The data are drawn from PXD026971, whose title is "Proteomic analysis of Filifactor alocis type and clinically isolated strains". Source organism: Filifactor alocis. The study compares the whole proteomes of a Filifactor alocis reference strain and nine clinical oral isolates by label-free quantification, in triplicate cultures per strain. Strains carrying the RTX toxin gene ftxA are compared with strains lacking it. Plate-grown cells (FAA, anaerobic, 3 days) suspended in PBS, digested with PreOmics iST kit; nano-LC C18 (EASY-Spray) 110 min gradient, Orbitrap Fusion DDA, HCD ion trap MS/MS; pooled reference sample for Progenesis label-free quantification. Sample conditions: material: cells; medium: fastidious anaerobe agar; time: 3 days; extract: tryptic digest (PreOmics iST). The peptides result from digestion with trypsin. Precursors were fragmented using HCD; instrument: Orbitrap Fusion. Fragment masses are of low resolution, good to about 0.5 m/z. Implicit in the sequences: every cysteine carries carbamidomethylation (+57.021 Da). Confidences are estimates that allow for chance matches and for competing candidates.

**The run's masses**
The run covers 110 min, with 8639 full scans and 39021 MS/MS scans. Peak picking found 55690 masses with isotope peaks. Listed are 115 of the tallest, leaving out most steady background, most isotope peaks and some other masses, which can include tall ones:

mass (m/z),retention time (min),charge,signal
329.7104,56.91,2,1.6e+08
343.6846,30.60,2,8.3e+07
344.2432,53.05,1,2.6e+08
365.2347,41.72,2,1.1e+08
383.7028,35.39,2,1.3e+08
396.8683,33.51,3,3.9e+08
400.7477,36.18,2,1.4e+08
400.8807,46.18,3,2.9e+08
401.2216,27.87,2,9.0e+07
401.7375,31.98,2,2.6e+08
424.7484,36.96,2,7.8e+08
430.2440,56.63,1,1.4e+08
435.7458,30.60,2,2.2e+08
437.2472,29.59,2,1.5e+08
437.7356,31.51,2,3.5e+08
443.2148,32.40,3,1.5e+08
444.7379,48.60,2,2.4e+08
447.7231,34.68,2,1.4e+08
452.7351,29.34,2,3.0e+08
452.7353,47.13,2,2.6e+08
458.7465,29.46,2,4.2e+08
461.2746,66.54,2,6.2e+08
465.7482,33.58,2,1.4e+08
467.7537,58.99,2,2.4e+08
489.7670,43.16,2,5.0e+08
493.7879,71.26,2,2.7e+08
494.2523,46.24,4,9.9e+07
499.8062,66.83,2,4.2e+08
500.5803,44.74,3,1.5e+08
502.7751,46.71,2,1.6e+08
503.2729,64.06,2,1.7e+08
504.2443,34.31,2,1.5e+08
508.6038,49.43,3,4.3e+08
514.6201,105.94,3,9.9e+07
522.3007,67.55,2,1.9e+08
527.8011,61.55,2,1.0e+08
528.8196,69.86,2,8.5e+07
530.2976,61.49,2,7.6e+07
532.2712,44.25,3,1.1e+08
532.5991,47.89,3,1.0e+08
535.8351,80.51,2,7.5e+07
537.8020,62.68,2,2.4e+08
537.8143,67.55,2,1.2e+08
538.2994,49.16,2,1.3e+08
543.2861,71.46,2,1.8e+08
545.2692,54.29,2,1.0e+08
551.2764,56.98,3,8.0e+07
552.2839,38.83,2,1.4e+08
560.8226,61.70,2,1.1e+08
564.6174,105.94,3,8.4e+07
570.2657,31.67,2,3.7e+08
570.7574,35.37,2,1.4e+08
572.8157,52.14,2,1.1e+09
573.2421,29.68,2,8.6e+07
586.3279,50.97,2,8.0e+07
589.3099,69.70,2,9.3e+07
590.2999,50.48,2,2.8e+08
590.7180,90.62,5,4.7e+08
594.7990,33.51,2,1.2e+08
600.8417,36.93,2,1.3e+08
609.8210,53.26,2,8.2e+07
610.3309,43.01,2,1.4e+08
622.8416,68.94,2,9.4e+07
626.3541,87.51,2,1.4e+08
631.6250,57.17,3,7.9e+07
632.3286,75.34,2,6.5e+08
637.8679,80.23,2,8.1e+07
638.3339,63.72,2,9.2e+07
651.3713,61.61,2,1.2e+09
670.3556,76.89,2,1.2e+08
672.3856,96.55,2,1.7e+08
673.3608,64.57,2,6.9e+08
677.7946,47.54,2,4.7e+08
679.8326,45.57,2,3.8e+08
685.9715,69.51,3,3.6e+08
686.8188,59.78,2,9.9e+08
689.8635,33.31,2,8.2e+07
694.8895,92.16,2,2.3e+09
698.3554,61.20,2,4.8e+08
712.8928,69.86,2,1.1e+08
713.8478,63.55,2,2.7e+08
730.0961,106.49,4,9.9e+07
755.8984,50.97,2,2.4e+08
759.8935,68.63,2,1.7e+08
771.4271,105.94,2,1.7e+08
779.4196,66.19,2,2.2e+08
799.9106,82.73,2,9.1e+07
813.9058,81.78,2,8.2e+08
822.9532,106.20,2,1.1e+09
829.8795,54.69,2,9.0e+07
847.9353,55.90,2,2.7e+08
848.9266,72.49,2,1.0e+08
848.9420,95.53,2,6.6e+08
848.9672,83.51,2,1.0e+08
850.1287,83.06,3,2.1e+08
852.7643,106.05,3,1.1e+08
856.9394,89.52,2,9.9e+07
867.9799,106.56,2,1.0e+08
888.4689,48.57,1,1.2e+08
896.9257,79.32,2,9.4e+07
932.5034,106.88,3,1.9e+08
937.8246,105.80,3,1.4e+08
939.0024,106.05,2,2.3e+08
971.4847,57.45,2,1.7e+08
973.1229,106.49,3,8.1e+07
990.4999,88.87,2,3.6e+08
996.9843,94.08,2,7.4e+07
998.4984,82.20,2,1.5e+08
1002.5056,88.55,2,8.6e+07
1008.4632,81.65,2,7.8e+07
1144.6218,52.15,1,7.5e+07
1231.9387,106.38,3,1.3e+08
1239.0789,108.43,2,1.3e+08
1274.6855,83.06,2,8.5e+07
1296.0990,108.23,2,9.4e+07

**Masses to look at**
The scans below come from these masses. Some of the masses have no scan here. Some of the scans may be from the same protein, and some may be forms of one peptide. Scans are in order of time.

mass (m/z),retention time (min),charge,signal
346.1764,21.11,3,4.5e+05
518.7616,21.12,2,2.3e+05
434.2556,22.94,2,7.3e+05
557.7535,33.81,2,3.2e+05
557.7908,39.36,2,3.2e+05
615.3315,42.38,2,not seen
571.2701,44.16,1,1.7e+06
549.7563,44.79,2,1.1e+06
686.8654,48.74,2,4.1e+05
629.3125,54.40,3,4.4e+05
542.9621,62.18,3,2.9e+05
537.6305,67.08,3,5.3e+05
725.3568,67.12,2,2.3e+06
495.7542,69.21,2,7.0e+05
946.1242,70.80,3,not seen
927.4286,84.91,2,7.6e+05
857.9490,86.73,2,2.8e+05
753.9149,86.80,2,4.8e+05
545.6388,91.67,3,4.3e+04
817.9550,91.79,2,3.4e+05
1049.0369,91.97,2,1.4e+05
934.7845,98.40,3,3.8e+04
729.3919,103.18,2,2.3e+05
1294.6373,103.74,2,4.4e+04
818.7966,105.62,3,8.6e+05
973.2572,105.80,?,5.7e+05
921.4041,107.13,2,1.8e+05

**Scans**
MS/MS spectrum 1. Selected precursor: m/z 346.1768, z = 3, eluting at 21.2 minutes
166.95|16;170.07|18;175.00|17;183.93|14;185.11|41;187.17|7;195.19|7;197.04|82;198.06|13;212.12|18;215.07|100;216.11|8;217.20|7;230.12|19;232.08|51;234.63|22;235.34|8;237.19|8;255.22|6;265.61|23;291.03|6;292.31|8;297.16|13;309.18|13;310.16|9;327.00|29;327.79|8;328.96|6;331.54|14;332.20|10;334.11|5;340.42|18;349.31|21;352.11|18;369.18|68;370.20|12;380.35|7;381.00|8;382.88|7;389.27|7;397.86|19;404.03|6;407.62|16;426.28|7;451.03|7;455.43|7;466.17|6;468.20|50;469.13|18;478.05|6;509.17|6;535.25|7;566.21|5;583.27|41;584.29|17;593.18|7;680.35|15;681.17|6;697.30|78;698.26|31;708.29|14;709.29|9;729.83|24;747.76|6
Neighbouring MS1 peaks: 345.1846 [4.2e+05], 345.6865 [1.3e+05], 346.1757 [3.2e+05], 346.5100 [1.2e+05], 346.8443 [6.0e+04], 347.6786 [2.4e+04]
Plausible peptides:
1. EIPNDVHGR (confidence 99%)
Peak assignments: {"a2": 215.07, "y6": 697.30, "y3": 369.18, "y2": 232.08, "y4": 468.20, "y5": 583.27, "y3++": 185.11, "y6 iso1": 698.26, "y4++": 234.63, "y6++": 349.31, "y7++": 397.86, "y3-NH3": 352.11, "y4 iso1": 469.13, "y1": 175.00, "y5 iso1": 584.29, "y3 iso1": 370.20, "y5++": 292.31, "y5-NH3": 566.21}

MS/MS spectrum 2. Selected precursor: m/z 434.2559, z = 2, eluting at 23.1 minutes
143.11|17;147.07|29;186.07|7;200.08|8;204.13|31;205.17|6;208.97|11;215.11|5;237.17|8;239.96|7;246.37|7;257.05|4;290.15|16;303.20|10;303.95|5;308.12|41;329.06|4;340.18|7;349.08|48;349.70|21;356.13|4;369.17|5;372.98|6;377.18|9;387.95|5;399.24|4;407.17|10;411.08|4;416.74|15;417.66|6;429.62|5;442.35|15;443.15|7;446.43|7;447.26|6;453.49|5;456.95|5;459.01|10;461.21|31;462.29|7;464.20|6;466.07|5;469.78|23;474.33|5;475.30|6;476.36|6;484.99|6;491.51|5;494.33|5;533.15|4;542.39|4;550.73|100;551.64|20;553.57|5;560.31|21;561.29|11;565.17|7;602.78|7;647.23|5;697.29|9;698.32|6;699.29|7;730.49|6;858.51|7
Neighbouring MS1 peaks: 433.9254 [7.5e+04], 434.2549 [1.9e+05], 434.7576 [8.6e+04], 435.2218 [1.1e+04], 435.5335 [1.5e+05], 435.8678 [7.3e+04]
Plausible peptides:
1. GLHVGTVGK (confidence 99%)
Peak assignments: {"y7++": 349.08, "b3": 308.12, "y5": 461.21, "y2": 204.13, "y1": 147.07, "y6": 560.31, "a2": 143.11, "b3-H2O": 290.15, "y3": 303.20, "b4": 407.17, "y7": 697.29, "y2-H2O": 186.07, "b6": 565.17, "y5 iso1": 462.29, "b5": 464.20, "y6-H2O": 542.39}

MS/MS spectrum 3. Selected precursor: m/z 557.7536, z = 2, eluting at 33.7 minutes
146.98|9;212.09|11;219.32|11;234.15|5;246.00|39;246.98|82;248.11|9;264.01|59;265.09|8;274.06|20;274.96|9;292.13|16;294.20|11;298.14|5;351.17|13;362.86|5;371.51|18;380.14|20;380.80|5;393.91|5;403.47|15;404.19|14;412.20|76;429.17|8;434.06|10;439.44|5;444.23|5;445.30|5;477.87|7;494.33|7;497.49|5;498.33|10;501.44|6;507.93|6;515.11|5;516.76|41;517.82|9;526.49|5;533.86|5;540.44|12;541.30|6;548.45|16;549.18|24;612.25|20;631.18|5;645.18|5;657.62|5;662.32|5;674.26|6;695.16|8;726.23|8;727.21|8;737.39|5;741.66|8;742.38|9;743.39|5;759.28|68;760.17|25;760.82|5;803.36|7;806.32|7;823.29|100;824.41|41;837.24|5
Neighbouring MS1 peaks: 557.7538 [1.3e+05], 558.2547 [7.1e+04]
Plausible peptides:
1. QYPNNFGM[Oxidation]K (confidence 99%)
Peak assignments: {"y7": 823.29, "y7++": 412.20, "a2": 264.01, "y7 iso1": 824.41, "b2-H2O": 274.06, "y5": 612.25, "b2": 292.13, "y3": 351.17, "y2": 294.20, "y4": 498.33, "y1": 146.98, "y6": 726.23, "b7-H2O": 803.36, "y7-NH3": 806.32}

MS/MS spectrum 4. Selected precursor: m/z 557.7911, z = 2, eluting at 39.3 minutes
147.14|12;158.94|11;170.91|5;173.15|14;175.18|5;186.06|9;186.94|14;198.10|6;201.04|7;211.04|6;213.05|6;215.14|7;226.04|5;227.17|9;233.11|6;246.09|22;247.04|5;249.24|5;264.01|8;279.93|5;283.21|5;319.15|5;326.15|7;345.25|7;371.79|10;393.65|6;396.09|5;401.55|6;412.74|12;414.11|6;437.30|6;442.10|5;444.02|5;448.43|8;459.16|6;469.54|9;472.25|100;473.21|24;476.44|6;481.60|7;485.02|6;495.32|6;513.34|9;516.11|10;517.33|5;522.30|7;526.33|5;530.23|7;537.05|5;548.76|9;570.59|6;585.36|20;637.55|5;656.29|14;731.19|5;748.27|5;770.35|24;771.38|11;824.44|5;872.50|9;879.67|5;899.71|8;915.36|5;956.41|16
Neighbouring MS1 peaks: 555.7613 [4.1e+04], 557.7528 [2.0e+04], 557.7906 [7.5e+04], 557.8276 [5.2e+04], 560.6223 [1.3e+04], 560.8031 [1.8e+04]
Plausible peptides:
1. ASGENAIPEVK (confidence 99%)
Peak assignments: {"y4": 472.25, "y7": 770.35, "y4 iso1": 473.21, "y2": 246.09, "y5": 585.36, "y9": 956.41, "y6": 656.29, "y1": 147.14, "b2": 158.94, "y7 iso1": 771.38, "y10-H2O++ or b6-NH3": 513.34, "p-H2O++": 548.76, "b6": 530.23, "b4": 345.25, "b5": 459.16, "b3-H2O": 198.10, "b5-NH3": 442.10}

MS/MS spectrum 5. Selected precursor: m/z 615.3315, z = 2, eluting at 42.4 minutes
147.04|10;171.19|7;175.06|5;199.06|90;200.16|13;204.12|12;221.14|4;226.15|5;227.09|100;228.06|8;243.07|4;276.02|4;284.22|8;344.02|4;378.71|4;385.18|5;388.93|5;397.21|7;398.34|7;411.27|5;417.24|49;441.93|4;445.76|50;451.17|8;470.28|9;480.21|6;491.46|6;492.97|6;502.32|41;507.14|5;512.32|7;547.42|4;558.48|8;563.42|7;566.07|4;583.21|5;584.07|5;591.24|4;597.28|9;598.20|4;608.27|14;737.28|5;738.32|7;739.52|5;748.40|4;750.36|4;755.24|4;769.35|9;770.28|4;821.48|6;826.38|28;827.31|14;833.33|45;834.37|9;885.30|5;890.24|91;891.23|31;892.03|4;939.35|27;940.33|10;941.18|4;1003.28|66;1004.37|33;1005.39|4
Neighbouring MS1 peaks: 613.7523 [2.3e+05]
Plausible peptides:
1. IIIGPQQM[Oxidation]EGK (confidence 99%)
Peak assignments: {"b2": 227.09, "y8": 890.24, "a2": 199.06, "y9": 1003.28, "y8++": 445.76, "y7++": 417.24, "y7": 833.33, "y9++": 502.32, "y9 iso1": 1004.37, "y8 iso1": 891.23, "y5": 608.27, "y2": 204.12, "y1": 147.04, "y7 iso1": 834.37, "b4": 397.21, "y4": 480.21, "b7": 750.36, "y5-NH3": 591.24}

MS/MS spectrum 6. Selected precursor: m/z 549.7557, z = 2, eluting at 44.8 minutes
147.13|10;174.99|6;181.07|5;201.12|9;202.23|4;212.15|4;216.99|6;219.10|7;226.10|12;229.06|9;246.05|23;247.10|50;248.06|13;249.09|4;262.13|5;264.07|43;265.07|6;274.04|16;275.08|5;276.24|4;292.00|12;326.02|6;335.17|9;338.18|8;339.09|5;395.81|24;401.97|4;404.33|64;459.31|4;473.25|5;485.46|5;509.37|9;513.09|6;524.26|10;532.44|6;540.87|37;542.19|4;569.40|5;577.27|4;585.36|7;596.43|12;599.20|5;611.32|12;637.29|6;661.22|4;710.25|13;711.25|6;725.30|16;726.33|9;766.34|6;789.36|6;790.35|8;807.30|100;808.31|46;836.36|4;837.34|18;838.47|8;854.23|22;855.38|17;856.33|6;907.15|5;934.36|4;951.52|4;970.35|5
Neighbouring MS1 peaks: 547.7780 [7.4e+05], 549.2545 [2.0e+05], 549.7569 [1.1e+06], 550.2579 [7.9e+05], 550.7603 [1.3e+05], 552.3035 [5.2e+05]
Compared with scan 3, this peptide measures about 16.00 Da lighter. The peaks in common include scan 3's b2 and y1. Shifted by that mass, divided by the ion's charge: scan 3's y3 to 335.17, y5 to 596.43, y6 to 710.25, y7 to 807.30, y7++ to 404.33.
Plausible peptides:
1. QYPNNFGMK (confidence 99%)
Peak assignments: {"y7": 807.30, "y7++": 404.33, "y7 iso1": 808.31, "a2": 264.07, "p-H2O++": 540.87, "b2-H2O": 274.04, "y6": 710.25, "y5": 596.43, "b2": 292.00, "y1": 147.13, "y3": 335.17, "y7-NH3": 790.35, "y7-H2O": 789.36, "y6 iso1": 711.25, "b5-H2O": 599.20, "y8": 970.35, "b8-H2O": 934.36}

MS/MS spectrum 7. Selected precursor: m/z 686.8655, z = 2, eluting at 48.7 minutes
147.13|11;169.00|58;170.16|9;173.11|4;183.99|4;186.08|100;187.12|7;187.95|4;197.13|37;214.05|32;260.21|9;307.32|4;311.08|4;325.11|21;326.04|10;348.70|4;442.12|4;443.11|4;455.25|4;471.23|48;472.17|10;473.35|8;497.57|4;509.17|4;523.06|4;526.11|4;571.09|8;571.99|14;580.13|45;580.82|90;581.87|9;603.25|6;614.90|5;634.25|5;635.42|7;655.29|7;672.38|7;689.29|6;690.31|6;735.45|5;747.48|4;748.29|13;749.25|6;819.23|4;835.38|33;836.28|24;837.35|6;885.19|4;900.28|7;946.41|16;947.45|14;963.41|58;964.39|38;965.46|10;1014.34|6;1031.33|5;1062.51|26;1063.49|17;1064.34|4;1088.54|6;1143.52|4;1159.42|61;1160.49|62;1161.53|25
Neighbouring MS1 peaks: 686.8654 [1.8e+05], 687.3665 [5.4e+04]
Plausible peptides:
1. NVPVQSNYPNLK (confidence 99%)
Peak assignments: {"a2": 186.08, "y10": 1159.42, "y8": 963.41, "y4": 471.23, "y10++": 580.13, "y8 iso1": 964.39, "b2-NH3": 197.13, "y7": 835.38, "b2": 214.05, "y9": 1062.51, "y9 iso1": 1063.49, "y8-NH3": 946.41, "y6": 748.29, "y1": 147.13, "y4 iso1": 472.17, "y2": 260.21, "y6 iso1": 749.25, "y5": 634.25, "b3": 311.08}

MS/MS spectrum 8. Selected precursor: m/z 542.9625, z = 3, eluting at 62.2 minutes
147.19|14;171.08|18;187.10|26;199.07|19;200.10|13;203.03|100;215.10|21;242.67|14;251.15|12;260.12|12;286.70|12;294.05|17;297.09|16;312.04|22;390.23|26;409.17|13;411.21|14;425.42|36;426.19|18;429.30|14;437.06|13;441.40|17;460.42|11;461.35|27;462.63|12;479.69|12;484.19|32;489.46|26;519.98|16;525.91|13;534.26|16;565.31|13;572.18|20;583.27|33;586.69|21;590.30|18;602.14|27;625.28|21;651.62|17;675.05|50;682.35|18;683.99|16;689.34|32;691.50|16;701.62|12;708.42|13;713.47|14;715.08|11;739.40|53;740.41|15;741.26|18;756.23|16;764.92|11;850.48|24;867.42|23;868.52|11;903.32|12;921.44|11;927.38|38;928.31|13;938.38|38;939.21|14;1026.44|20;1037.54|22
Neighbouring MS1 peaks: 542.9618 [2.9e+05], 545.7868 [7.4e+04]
Plausible peptides:
1. M[Oxidation]MPTIVAQGVVSHIK (confidence 85%)
2. MM[Oxidation]PTIVAQGVVSHIK (confidence 15%)
Same sequence; the site is what is uncertain.
Peak assignments, taking the likeliest candidate: {"y7": 739.40, "y13++": 675.05, "y9": 938.38, "b9-H2O": 927.38, "y8-H2O++": 425.42, "y5": 583.27, "y4": 484.19, "b6": 689.34, "y8": 867.42, "y10": 1037.54, "b10-H2O": 1026.44, "b5-H2O or b11++": 572.18, "y3++": 199.07, "y6": 682.35, "b5": 590.30, "y4++": 242.67, "y9 iso1": 939.21, "y1": 147.19, "b9-H2O iso1": 928.31, "y5-H2O": 565.31, "y2": 260.12, "y8 iso1": 868.52, "y9-NH3": 921.44}

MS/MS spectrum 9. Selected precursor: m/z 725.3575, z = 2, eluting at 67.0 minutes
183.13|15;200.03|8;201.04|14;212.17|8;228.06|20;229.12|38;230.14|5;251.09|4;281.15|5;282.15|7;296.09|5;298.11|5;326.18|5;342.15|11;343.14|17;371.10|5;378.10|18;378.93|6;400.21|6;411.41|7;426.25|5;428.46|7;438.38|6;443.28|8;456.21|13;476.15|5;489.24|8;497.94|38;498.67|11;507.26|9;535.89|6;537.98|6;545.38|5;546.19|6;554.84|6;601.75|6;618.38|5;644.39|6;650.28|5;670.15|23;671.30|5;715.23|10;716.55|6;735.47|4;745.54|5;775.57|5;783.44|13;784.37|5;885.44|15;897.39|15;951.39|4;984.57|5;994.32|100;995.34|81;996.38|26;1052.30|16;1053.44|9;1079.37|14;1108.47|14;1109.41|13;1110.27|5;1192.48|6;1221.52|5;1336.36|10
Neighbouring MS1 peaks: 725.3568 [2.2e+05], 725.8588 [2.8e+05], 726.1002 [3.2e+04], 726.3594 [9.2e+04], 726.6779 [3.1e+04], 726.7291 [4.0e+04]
Plausible peptides:
1. IDLNPNLYECAK (confidence 99%)
Peak assignments: {"y8": 994.32, "y8 iso1": 995.34, "b2": 229.12, "y8++": 497.94, "y5": 670.15, "y3": 378.10, "y7": 897.39, "a2 or y2-NH3": 201.04, "y9": 1108.47, "b4": 456.21, "y6": 783.44, "b3": 342.15, "y4": 507.26, "y2-H2O": 200.03, "y9++": 554.84, "y3 iso1": 378.93, "y6 iso1": 784.37, "y5 iso1": 671.30, "b6-NH3": 650.28, "y10": 1221.52}

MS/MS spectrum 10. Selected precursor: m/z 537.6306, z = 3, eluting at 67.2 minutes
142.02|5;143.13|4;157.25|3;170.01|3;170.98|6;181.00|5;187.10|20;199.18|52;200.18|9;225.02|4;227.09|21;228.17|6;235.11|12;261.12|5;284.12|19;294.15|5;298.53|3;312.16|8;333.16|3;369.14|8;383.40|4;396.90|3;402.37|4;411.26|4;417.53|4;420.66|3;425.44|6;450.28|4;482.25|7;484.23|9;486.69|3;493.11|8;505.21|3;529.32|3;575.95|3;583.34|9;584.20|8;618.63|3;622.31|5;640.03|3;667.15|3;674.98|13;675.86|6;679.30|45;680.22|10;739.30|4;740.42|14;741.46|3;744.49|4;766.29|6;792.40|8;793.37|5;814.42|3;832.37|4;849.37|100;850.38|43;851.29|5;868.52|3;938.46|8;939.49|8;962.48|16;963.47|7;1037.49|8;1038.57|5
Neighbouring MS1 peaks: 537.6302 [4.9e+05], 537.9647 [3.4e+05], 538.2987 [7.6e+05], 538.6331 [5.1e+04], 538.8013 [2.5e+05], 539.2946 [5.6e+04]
Relative to scan 8, this peptide measures about 16.00 Da lighter. Shared peaks include scan 8's y3++, y4, y5, y7, y9, y10 and y13++.
Plausible peptides:
1. MMPTIVAQGVVSHIK (confidence 99%)
Peak assignments: {"y3++": 199.18, "y8-H2O+++ or y8-NH3+++": 284.12, "y14++": 740.42, "y13++": 674.98, "a2": 235.11, "y5": 583.34, "y4": 484.23, "y9": 938.46, "y10": 1037.49, "y10 iso1": 1038.57, "y7": 739.30, "b7": 744.49, "y11++": 575.95}

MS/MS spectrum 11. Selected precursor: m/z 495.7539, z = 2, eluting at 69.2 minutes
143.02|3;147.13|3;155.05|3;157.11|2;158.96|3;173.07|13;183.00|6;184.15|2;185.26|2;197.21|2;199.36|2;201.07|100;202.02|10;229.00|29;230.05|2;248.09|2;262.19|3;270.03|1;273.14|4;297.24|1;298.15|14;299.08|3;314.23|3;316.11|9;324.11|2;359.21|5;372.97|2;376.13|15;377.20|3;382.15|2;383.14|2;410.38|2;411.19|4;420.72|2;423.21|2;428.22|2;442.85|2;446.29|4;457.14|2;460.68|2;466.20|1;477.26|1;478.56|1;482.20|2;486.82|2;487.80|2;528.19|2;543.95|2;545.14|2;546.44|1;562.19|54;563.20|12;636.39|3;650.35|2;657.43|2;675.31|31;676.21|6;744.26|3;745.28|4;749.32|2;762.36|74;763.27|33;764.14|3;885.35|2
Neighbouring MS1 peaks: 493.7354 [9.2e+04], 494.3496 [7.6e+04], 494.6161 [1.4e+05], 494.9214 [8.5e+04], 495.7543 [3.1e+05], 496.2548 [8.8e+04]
Plausible peptides:
1. DLSLWNSR (confidence 99%)
Peak assignments: {"a2": 201.07, "y6": 762.36, "y4": 562.19, "y6 iso1": 763.27, "y5": 675.31, "b2": 229.00, "y3": 376.13, "b3-H2O": 298.15, "y4 iso1": 563.20, "b3": 316.11, "y5 iso1": 676.21, "y3-NH3": 359.21, "y6-NH3": 745.28, "b4-H2O": 411.19, "W immonium": 158.96, "y3 iso1": 377.20, "y6-H2O": 744.26, "y2": 262.19, "y4-NH3": 545.14, "y1-H2O": 157.11, "p-H2O++": 486.82}

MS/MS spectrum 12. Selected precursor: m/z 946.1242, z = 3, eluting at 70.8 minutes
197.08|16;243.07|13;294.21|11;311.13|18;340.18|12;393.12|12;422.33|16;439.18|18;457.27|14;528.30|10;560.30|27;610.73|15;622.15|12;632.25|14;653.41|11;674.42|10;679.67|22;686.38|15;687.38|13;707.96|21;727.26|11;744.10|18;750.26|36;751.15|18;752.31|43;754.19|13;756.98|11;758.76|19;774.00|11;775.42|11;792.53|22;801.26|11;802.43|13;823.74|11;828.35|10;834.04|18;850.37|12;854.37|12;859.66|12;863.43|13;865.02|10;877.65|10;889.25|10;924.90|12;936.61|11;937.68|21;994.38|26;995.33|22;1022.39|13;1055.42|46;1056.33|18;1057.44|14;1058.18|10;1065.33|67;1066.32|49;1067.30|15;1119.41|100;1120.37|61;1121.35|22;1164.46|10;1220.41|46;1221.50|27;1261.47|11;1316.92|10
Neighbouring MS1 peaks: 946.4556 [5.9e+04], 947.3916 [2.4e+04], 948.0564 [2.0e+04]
Plausible peptides:
1. YTHGYGLAMAPVNQLTPSGQPEMVM[Oxidation]K (confidence 95%)
Peak assignments: {"y10": 1119.41, "b10": 1065.33, "y10 iso1": 1120.37, "b10 iso1": 1066.32, "y11": 1220.41, "b14++": 752.31, "y6": 750.26, "y11 iso1": 1221.50, "y10++": 560.30, "b9": 994.38, "y6 iso1": 751.15, "y3++": 197.08, "y11++": 610.73, "b8": 863.43, "y9": 1022.39, "y3": 393.12, "b5": 622.15, "b16-H2O++": 850.37, "b16++": 859.66, "b6++": 340.18, "b12": 1261.47, "y5": 653.41, "y2": 294.21}

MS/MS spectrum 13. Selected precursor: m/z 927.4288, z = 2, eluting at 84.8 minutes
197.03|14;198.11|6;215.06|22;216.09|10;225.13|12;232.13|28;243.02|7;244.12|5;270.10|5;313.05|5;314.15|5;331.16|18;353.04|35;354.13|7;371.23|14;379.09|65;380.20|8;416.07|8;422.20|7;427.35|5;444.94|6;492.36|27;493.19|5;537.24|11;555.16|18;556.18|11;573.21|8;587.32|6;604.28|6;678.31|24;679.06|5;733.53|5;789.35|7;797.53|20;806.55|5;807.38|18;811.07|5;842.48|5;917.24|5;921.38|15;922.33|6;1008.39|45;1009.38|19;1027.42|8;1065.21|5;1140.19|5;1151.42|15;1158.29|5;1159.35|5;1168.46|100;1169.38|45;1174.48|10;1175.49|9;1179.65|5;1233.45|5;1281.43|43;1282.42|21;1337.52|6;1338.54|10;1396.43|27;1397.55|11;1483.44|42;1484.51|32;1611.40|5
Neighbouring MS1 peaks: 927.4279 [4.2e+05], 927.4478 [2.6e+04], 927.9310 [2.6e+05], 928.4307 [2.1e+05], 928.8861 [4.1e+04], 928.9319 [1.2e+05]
Plausible peptides:
1. EIQSDICSNEWIFGR (confidence 99%)
Peak assignments: {"y9": 1168.46, "y3": 379.09, "y8": 1008.39, "y9 iso1": 1169.38, "y10": 1281.43, "y12": 1483.44, "b3-H2O": 353.04, "y12 iso1": 1484.51, "y2": 232.13, "y4": 492.36, "y11": 1396.43, "y5": 678.31, "a2 or y2-NH3": 215.06, "y10 iso1": 1282.42, "y13-H2O++": 797.53, "y8 iso1": 1009.38, "b5-H2O": 555.16, "y6": 807.38, "y7": 921.38, "y9-NH3": 1151.42, "b3": 371.23, "b2-H2O": 225.13, "y11 iso1": 1397.55, "y3 iso1": 380.20, "b5": 573.21, "y6-H2O": 789.35, "b2": 243.02, "y7 iso1": 922.33, "y13++": 806.55, "b10-NH3": 1159.35, "y4 iso1": 493.19, "b10-H2O": 1158.29}

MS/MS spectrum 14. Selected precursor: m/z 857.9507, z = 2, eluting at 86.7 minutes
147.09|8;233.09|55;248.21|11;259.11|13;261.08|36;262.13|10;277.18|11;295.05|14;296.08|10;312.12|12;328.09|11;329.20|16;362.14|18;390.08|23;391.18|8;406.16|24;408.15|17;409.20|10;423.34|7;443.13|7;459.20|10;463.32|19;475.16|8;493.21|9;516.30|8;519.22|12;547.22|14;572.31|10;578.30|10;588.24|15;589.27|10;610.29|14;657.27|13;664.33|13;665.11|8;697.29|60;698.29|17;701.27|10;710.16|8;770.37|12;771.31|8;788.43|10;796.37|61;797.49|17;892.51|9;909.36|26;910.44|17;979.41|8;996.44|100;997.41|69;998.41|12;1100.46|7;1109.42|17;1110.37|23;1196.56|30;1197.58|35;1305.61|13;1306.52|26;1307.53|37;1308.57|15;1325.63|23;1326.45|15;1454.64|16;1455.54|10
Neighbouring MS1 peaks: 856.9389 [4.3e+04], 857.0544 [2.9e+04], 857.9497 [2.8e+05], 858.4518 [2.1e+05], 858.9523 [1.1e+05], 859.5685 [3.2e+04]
Plausible peptides:
1. IFEESISIVSFTNTK (confidence 99%)
Peak assignments: {"y9": 996.44, "y9 iso1": 997.41, "y7": 796.37, "y6": 697.29, "a2": 233.09, "b2": 261.08, "y11": 1196.56, "y8": 909.36, "b3": 390.08, "y12": 1325.63, "y3 or a3": 362.14, "y7 iso1": 797.49, "y6 iso1": 698.29, "y10": 1109.42, "y8 iso1": 910.44, "y13": 1454.64, "y12 iso1": 1326.45, "b5-H2O": 588.24, "y5": 610.29, "b4": 519.22, "y2": 248.21, "y13 iso1": 1455.54, "a5": 578.30, "b6-H2O": 701.27, "y1": 147.09, "b3 iso1": 391.18, "y9-NH3": 979.41}

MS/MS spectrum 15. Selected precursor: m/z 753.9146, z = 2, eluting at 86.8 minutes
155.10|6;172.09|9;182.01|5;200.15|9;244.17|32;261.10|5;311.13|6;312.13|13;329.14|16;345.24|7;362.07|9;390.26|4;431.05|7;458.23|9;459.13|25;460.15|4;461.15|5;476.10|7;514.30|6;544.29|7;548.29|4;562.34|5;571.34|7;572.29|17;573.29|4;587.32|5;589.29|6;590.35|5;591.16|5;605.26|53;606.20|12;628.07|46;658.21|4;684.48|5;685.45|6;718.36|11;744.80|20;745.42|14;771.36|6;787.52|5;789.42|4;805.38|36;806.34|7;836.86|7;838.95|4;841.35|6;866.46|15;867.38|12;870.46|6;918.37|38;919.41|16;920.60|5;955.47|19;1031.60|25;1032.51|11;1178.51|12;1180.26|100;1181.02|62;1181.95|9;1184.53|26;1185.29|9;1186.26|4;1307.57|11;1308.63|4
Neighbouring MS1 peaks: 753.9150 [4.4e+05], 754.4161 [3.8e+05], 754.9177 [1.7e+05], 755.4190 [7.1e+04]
Plausible peptides:
1. QAEFLLSIPYTPK (confidence 99%)
Peak assignments: {"y5": 605.26, "y8": 918.37, "y7": 805.38, "y2": 244.17, "b4-NH3": 459.13, "y9": 1031.60, "p-H2O++": 744.80, "b5-NH3": 572.29, "b3": 329.14, "y8 iso1": 919.41, "b3-NH3": 312.13, "y5 iso1": 606.20, "y10": 1178.51, "y9 iso1": 1032.51, "y6": 718.36, "y11": 1307.57, "a2": 172.09, "b2": 200.15, "b4-H2O": 458.23, "y7 iso1": 806.34, "b5-H2O": 571.34, "b4": 476.10, "y3": 345.24, "b3-H2O": 311.13, "b5": 589.29, "b7-H2O": 771.36, "b6-NH3": 685.45, "y7-H2O": 787.52, "b6-H2O": 684.48, "y5-H2O": 587.32, "b2-H2O": 182.01, "b5-NH3 iso1": 573.29, "b4-NH3 iso1": 460.15, "b7": 789.42, "y11 iso1": 1308.63}

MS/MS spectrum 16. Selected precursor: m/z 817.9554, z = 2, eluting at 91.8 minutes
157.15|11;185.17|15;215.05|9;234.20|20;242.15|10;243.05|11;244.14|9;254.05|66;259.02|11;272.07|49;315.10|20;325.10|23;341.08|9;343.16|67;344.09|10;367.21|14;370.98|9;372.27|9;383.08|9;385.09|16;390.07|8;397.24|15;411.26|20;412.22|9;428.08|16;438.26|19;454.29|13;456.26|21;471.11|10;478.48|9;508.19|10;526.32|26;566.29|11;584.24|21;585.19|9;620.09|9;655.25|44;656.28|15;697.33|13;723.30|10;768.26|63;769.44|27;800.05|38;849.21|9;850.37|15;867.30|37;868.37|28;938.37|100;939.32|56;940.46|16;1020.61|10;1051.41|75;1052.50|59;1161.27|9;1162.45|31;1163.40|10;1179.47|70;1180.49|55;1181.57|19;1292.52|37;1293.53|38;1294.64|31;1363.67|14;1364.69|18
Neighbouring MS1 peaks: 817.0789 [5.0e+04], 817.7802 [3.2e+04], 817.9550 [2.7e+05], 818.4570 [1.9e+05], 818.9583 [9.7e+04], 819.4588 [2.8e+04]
Plausible peptides:
1. ASLALQLAVLEEYSK (confidence 99%)
Peak assignments: {"y8": 938.37, "y9": 1051.41, "y10": 1179.47, "b4": 343.16, "b3-H2O": 254.05, "y6 or b8": 768.26, "y9 iso1": 1052.50, "y8 iso1": 939.32, "y10 iso1": 1180.49, "b3": 272.07, "y5": 655.25, "y7": 867.30, "y11": 1292.52, "y4 or y9++": 526.32, "b4-H2O": 325.10, "b6": 584.24, "b5": 456.26, "y2": 234.20, "a4": 315.10, "b5-H2O": 438.26, "a5": 428.08, "b9-NH3 or y7-NH3": 850.37, "y3": 397.24, "y5 iso1": 656.28, "y12": 1363.67, "b7": 697.33, "b6-H2O": 566.29, "y4-H2O": 508.19, "b6 iso1": 585.19}

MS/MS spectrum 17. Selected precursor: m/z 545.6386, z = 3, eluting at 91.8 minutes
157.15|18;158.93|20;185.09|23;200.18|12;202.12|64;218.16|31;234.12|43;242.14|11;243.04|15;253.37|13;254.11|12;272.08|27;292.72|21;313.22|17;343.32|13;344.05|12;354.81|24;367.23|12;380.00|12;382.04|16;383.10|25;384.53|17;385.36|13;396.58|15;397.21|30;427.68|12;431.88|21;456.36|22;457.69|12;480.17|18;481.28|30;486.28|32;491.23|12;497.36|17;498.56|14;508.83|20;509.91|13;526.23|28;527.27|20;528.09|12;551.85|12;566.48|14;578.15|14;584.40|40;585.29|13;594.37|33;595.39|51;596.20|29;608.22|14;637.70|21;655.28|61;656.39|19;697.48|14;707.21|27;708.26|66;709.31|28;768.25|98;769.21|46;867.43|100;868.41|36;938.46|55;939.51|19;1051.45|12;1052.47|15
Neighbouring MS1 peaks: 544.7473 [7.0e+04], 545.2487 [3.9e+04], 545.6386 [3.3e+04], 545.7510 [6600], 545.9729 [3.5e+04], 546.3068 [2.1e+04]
Same neutral mass as scan 16, in a different charge state and at about the same time. The peaks in common include that scan's b6, b7, y2, y3, y5, y7, y8 and y9.
Plausible peptides:
1. ASLALQLAVLEEYSK (confidence 99%)
Peak assignments: {"y7": 867.43, "y6": 768.25, "y5": 655.28, "y8": 938.46, "y6 iso1": 769.21, "y2": 234.12, "b6": 584.40, "y7 iso1": 868.41, "y3": 397.21, "y4": 526.23, "b3": 272.08, "b5": 456.36, "y8 iso1": 939.51, "y5 iso1": 656.39, "b7": 697.48, "b6 iso1": 585.29, "b4": 343.32, "b3-H2O": 254.11, "y9": 1051.45}

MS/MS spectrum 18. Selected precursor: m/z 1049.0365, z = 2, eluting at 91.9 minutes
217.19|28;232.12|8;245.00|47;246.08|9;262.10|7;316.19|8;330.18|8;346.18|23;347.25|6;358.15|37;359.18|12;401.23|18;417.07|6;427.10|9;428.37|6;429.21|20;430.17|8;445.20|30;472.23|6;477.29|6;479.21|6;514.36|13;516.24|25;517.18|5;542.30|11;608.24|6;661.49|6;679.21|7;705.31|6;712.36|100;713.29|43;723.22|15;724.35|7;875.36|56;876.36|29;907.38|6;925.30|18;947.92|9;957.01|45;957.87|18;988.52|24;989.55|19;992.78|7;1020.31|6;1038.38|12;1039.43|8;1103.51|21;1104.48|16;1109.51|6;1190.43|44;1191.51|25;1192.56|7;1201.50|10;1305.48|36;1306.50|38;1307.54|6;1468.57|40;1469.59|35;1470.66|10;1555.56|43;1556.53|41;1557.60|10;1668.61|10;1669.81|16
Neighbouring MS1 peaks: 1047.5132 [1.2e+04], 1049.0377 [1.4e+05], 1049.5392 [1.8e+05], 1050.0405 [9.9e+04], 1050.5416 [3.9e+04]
Plausible peptides:
1. IAPFLSYDSDIYPVAVNGR (confidence 99%)
Peak assignments: {"y7": 712.36, "y8": 875.36, "y17++": 957.01, "y11": 1190.43, "y14": 1555.56, "y7 iso1": 713.29, "y14 iso1": 1556.53, "y13": 1468.57, "y12": 1305.48, "y13 iso1": 1469.59, "y4": 445.20, "y8 iso1": 876.36, "y5": 516.24, "y11 iso1": 1191.51, "y9": 988.52, "y3": 346.18, "y10": 1103.51, "b4": 429.21, "a4": 401.23, "y10 iso1": 1104.48, "a5": 514.36, "b5": 542.30, "y15": 1668.61, "y17-H2O++": 947.92, "y4-H2O": 427.10, "y2": 232.12, "b10": 1109.51, "b8": 907.38, "y5 iso1": 517.18}

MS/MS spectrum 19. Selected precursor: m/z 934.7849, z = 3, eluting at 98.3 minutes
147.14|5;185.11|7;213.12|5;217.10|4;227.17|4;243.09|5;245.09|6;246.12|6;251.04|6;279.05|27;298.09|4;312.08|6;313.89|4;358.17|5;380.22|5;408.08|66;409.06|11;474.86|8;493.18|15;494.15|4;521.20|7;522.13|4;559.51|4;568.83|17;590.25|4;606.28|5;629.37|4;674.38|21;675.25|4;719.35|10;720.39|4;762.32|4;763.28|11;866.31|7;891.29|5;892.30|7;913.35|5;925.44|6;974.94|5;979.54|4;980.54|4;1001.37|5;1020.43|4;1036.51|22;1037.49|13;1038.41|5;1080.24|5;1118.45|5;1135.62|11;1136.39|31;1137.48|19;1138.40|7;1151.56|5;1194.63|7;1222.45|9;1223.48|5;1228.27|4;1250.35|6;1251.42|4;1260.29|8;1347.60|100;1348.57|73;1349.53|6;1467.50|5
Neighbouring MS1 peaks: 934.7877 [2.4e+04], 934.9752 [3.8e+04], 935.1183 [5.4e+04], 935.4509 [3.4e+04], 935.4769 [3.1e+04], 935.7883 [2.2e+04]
Plausible peptides:
1. EKFDLEYILAIDSEPFESNSNDVK (confidence 90%)
Peak assignments: {"y10": 1136.39, "y10 iso1": 1137.48, "y10++": 568.83, "y7": 763.28, "b10": 1222.45, "y4": 474.86, "y8": 892.30, "b7": 925.44, "y2": 246.12, "y10-H2O": 1118.45, "y13": 1467.50, "b9": 1151.56, "y1": 147.14, "b10 iso1": 1223.48, "b6": 762.32}

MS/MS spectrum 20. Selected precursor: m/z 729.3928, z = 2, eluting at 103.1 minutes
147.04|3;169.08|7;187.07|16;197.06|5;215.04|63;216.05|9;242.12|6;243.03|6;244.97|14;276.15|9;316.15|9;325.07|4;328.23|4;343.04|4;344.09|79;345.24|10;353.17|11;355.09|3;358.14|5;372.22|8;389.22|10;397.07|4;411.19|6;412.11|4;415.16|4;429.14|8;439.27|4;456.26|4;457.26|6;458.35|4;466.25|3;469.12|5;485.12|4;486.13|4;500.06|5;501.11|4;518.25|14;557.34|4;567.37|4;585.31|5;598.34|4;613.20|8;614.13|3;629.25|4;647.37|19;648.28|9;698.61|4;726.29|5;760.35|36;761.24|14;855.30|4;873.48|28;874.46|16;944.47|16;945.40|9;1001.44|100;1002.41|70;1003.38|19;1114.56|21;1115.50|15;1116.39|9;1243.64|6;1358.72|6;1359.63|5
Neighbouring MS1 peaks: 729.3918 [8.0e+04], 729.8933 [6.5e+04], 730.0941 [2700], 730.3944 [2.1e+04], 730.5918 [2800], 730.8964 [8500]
Plausible peptides:
1. VDEIGALIEELEK (confidence 99%)
Peak assignments: {"y9": 1001.44, "b3": 344.09, "y9 iso1": 1002.41, "b2": 215.04, "y6": 760.35, "y7": 873.48, "y10": 1114.56, "y5": 647.37, "y7 iso1": 874.46, "a2": 187.07, "y8": 944.47, "y10 iso1": 1115.50, "y6 iso1": 761.24, "y4": 518.25, "y3": 389.22, "y8 iso1": 945.40, "a3": 316.15, "y5 iso1": 648.28, "y2": 276.15, "a4": 429.14, "b4": 457.26, "y11": 1243.64, "y12": 1358.72, "y12 iso1": 1359.63, "b2-H2O": 197.06, "b6": 585.31, "a5": 486.13, "b4-H2O": 439.27, "a6": 557.34, "b6-H2O": 567.37, "y5-H2O": 629.25, "y1": 147.04}

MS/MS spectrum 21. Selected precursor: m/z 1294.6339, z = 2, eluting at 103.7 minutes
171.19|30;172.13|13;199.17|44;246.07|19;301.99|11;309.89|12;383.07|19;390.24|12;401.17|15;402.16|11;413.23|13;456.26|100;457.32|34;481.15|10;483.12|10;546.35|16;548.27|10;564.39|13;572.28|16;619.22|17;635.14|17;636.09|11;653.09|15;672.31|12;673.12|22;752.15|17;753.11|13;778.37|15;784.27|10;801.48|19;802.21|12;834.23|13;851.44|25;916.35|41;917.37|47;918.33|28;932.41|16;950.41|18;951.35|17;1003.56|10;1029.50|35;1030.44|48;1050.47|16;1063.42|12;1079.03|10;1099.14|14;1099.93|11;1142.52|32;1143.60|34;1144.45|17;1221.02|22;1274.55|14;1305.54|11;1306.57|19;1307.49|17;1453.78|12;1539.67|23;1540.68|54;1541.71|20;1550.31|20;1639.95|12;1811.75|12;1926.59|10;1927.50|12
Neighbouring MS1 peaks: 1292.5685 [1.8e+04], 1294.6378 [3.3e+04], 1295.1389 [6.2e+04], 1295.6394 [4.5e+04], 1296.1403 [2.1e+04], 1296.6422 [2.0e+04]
Plausible peptides:
1. VVVDSYDGDVSFYLLDETDPIVK (confidence 99%)
Peak assignments: {"y4": 456.26, "b2": 199.17, "y8": 916.35, "y9": 1029.50, "y4 iso1": 457.32, "y10": 1142.52, "a2": 171.19, "y13": 1539.67, "y7": 801.48, "y2": 246.07, "b9": 950.41, "a6": 635.14, "b9-H2O": 932.41, "b7": 778.37, "b4": 413.23, "y6": 672.31, "y11": 1305.54, "y7-NH3": 784.27}

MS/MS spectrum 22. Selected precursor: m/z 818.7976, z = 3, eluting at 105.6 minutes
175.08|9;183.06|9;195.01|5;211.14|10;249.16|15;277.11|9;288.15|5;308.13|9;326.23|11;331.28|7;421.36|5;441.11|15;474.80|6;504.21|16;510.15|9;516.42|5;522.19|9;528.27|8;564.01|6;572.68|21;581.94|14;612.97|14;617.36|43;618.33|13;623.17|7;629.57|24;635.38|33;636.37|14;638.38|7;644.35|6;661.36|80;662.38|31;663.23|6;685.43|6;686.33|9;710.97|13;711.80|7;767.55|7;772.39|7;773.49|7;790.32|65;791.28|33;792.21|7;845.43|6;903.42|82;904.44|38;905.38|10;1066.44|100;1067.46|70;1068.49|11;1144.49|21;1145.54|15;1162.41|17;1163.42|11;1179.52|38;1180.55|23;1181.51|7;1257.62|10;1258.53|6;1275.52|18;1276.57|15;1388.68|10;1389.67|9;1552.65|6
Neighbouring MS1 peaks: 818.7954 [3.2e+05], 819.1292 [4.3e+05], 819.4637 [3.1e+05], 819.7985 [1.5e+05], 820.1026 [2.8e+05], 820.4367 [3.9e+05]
Plausible peptides:
1. GHILTIPIDDSLLYIEPLYIR (confidence 99%)
Peak assignments: {"y8": 1066.44, "y7": 903.42, "y5": 661.36, "y8 iso1": 1067.46, "y6": 790.32, "y9": 1179.52, "y7 iso1": 904.44, "y6 iso1": 791.28, "b6": 635.38, "y5 iso1": 662.38, "y9 iso1": 1180.55, "b11-H2O++": 572.68, "b11-H2O": 1144.49, "b12": 1275.52, "b11": 1162.41, "b5-H2O": 504.21, "b11-H2O iso1": 1145.54, "b12 iso1": 1276.57, "b6 iso1": 636.37, "b11++": 581.94, "b11 iso1": 1163.42, "b12-H2O": 1257.62, "b4++": 211.14, "b13": 1388.68, "b5": 522.19, "b13 iso1": 1389.67, "y1": 175.08, "b3": 308.13, "y5++": 331.28, "y6-H2O": 772.39, "b8": 845.43, "b12-H2O iso1": 1258.53, "y5-NH3": 644.35, "b2": 195.01, "y2": 288.15}

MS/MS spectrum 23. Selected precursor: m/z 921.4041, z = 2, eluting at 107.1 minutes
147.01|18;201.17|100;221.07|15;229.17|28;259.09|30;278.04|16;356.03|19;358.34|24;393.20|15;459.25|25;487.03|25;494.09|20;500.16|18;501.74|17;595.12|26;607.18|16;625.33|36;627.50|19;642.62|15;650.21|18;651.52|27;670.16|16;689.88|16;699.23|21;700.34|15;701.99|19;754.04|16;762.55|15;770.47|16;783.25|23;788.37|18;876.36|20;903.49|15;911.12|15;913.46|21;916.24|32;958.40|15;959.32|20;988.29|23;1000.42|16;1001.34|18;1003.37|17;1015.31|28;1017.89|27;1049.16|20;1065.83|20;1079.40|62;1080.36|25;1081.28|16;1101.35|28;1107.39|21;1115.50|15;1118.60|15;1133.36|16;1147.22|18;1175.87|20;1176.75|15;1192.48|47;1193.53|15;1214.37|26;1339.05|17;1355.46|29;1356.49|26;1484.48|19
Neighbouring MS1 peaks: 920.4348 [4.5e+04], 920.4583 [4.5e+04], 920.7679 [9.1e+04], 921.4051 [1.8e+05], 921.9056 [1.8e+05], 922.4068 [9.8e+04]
Plausible peptides:
1. DIEEYIYQYMSEMK (confidence 99%)
Peak assignments: {"a2": 201.17, "y8": 1079.40, "y9": 1192.48, "y5": 625.33, "y7": 916.24, "y10": 1355.46, "b2": 229.17, "y10 iso1": 1356.49, "b4": 487.03, "y8 iso1": 1080.36, "b3": 358.34, "y4": 494.09, "y11": 1484.48, "y6": 788.37, "b5": 650.21, "y1": 147.01, "y5-H2O": 607.18, "y2": 278.04, "y9 iso1": 1193.53}

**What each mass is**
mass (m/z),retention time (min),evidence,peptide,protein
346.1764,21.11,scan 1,EIPNDVHGR,"Peptidase, M20/M25/M40 family (D6GS93)"
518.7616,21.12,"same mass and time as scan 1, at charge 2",EIPNDVHGR,"Peptidase, M20/M25/M40 family (D6GS93)"
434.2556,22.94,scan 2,GLHVGTVGK,"Peptidase, M20/M25/M40 family (D6GS93)"
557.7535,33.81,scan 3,QYPNNFGM[Oxidation]K,"Peptidase, M20/M25/M40 family (D6GS93)"
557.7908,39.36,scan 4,ASGENAIPEVK,UPF0182 protein HMPREF0389_01257 (D6GT20)
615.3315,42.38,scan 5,IIIGPQQM[Oxidation]EGK,UPF0182 protein HMPREF0389_01257 (D6GT20)
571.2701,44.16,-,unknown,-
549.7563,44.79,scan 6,QYPNNFGMK,"Peptidase, M20/M25/M40 family (D6GS93)"
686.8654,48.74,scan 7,NVPVQSNYPNLK,UPF0182 protein HMPREF0389_01257 (D6GT20)
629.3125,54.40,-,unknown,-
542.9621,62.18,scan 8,M[Oxidation]MPTIVAQGVVSHIK (site uncertain),"Peptidase, M20/M25/M40 family (D6GS93)"
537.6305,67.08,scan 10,MMPTIVAQGVVSHIK,"Peptidase, M20/M25/M40 family (D6GS93)"
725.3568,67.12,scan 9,IDLNPNLYECAK,"Peptidase, M20/M25/M40 family (D6GS93)"
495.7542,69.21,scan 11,DLSLWNSR,UPF0182 protein HMPREF0389_01257 (D6GT20)
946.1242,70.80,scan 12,YTHGYGLAMAPVNQLTPSGQPEMVM[Oxidation]K,UPF0182 protein HMPREF0389_01257 (D6GT20)
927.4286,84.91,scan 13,EIQSDICSNEWIFGR,"Peptidase, M20/M25/M40 family (D6GS93)"
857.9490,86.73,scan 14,IFEESISIVSFTNTK,"Peptidase, M20/M25/M40 family (D6GS93)"
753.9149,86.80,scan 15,QAEFLLSIPYTPK,UPF0182 protein HMPREF0389_01257 (D6GT20)
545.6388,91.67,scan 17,ASLALQLAVLEEYSK,"Peptidase, M20/M25/M40 family (D6GS93)"
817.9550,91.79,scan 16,ASLALQLAVLEEYSK,"Peptidase, M20/M25/M40 family (D6GS93)"
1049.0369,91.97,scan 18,IAPFLSYDSDIYPVAVNGR,UPF0182 protein HMPREF0389_01257 (D6GT20)
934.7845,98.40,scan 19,EKFDLEYILAIDSEPFESNSNDVK,"Peptidase, M20/M25/M40 family (D6GS93)"
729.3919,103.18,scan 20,VDEIGALIEELEK,UPF0182 protein HMPREF0389_01257 (D6GT20)
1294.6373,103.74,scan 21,VVVDSYDGDVSFYLLDETDPIVK,UPF0182 protein HMPREF0389_01257 (D6GT20)
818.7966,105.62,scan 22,GHILTIPIDDSLLYIEPLYIR,UPF0182 protein HMPREF0389_01257 (D6GT20)
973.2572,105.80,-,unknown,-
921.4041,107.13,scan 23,DIEEYIYQYMSEMK,"Peptidase, M20/M25/M40 family (D6GS93)"

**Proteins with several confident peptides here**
- Scans 1, 2, 3, 6, 8, 9, 10, 13, 14, 16, 17, 19 and 23: 10 peptides of Peptidase, M20/M25/M40 family (HMPREF0389_00450, D6GS93). These scans cover residues 8-22, 26-39, 43-60, 114-128, 135-149, 184-231 and 250-261 of its 537 residues.
- Scans 4, 5, 7, 11, 12, 15, 18, 20, 21 and 22: 10 peptides of UPF0182 protein HMPREF0389_01257 (HMPREF0389_01257, D6GT20). These scans cover residues 439-476, 564-582, 620-642, 726-738, 769-779, 789-796, 803-834 and 911-923 of its 928 residues.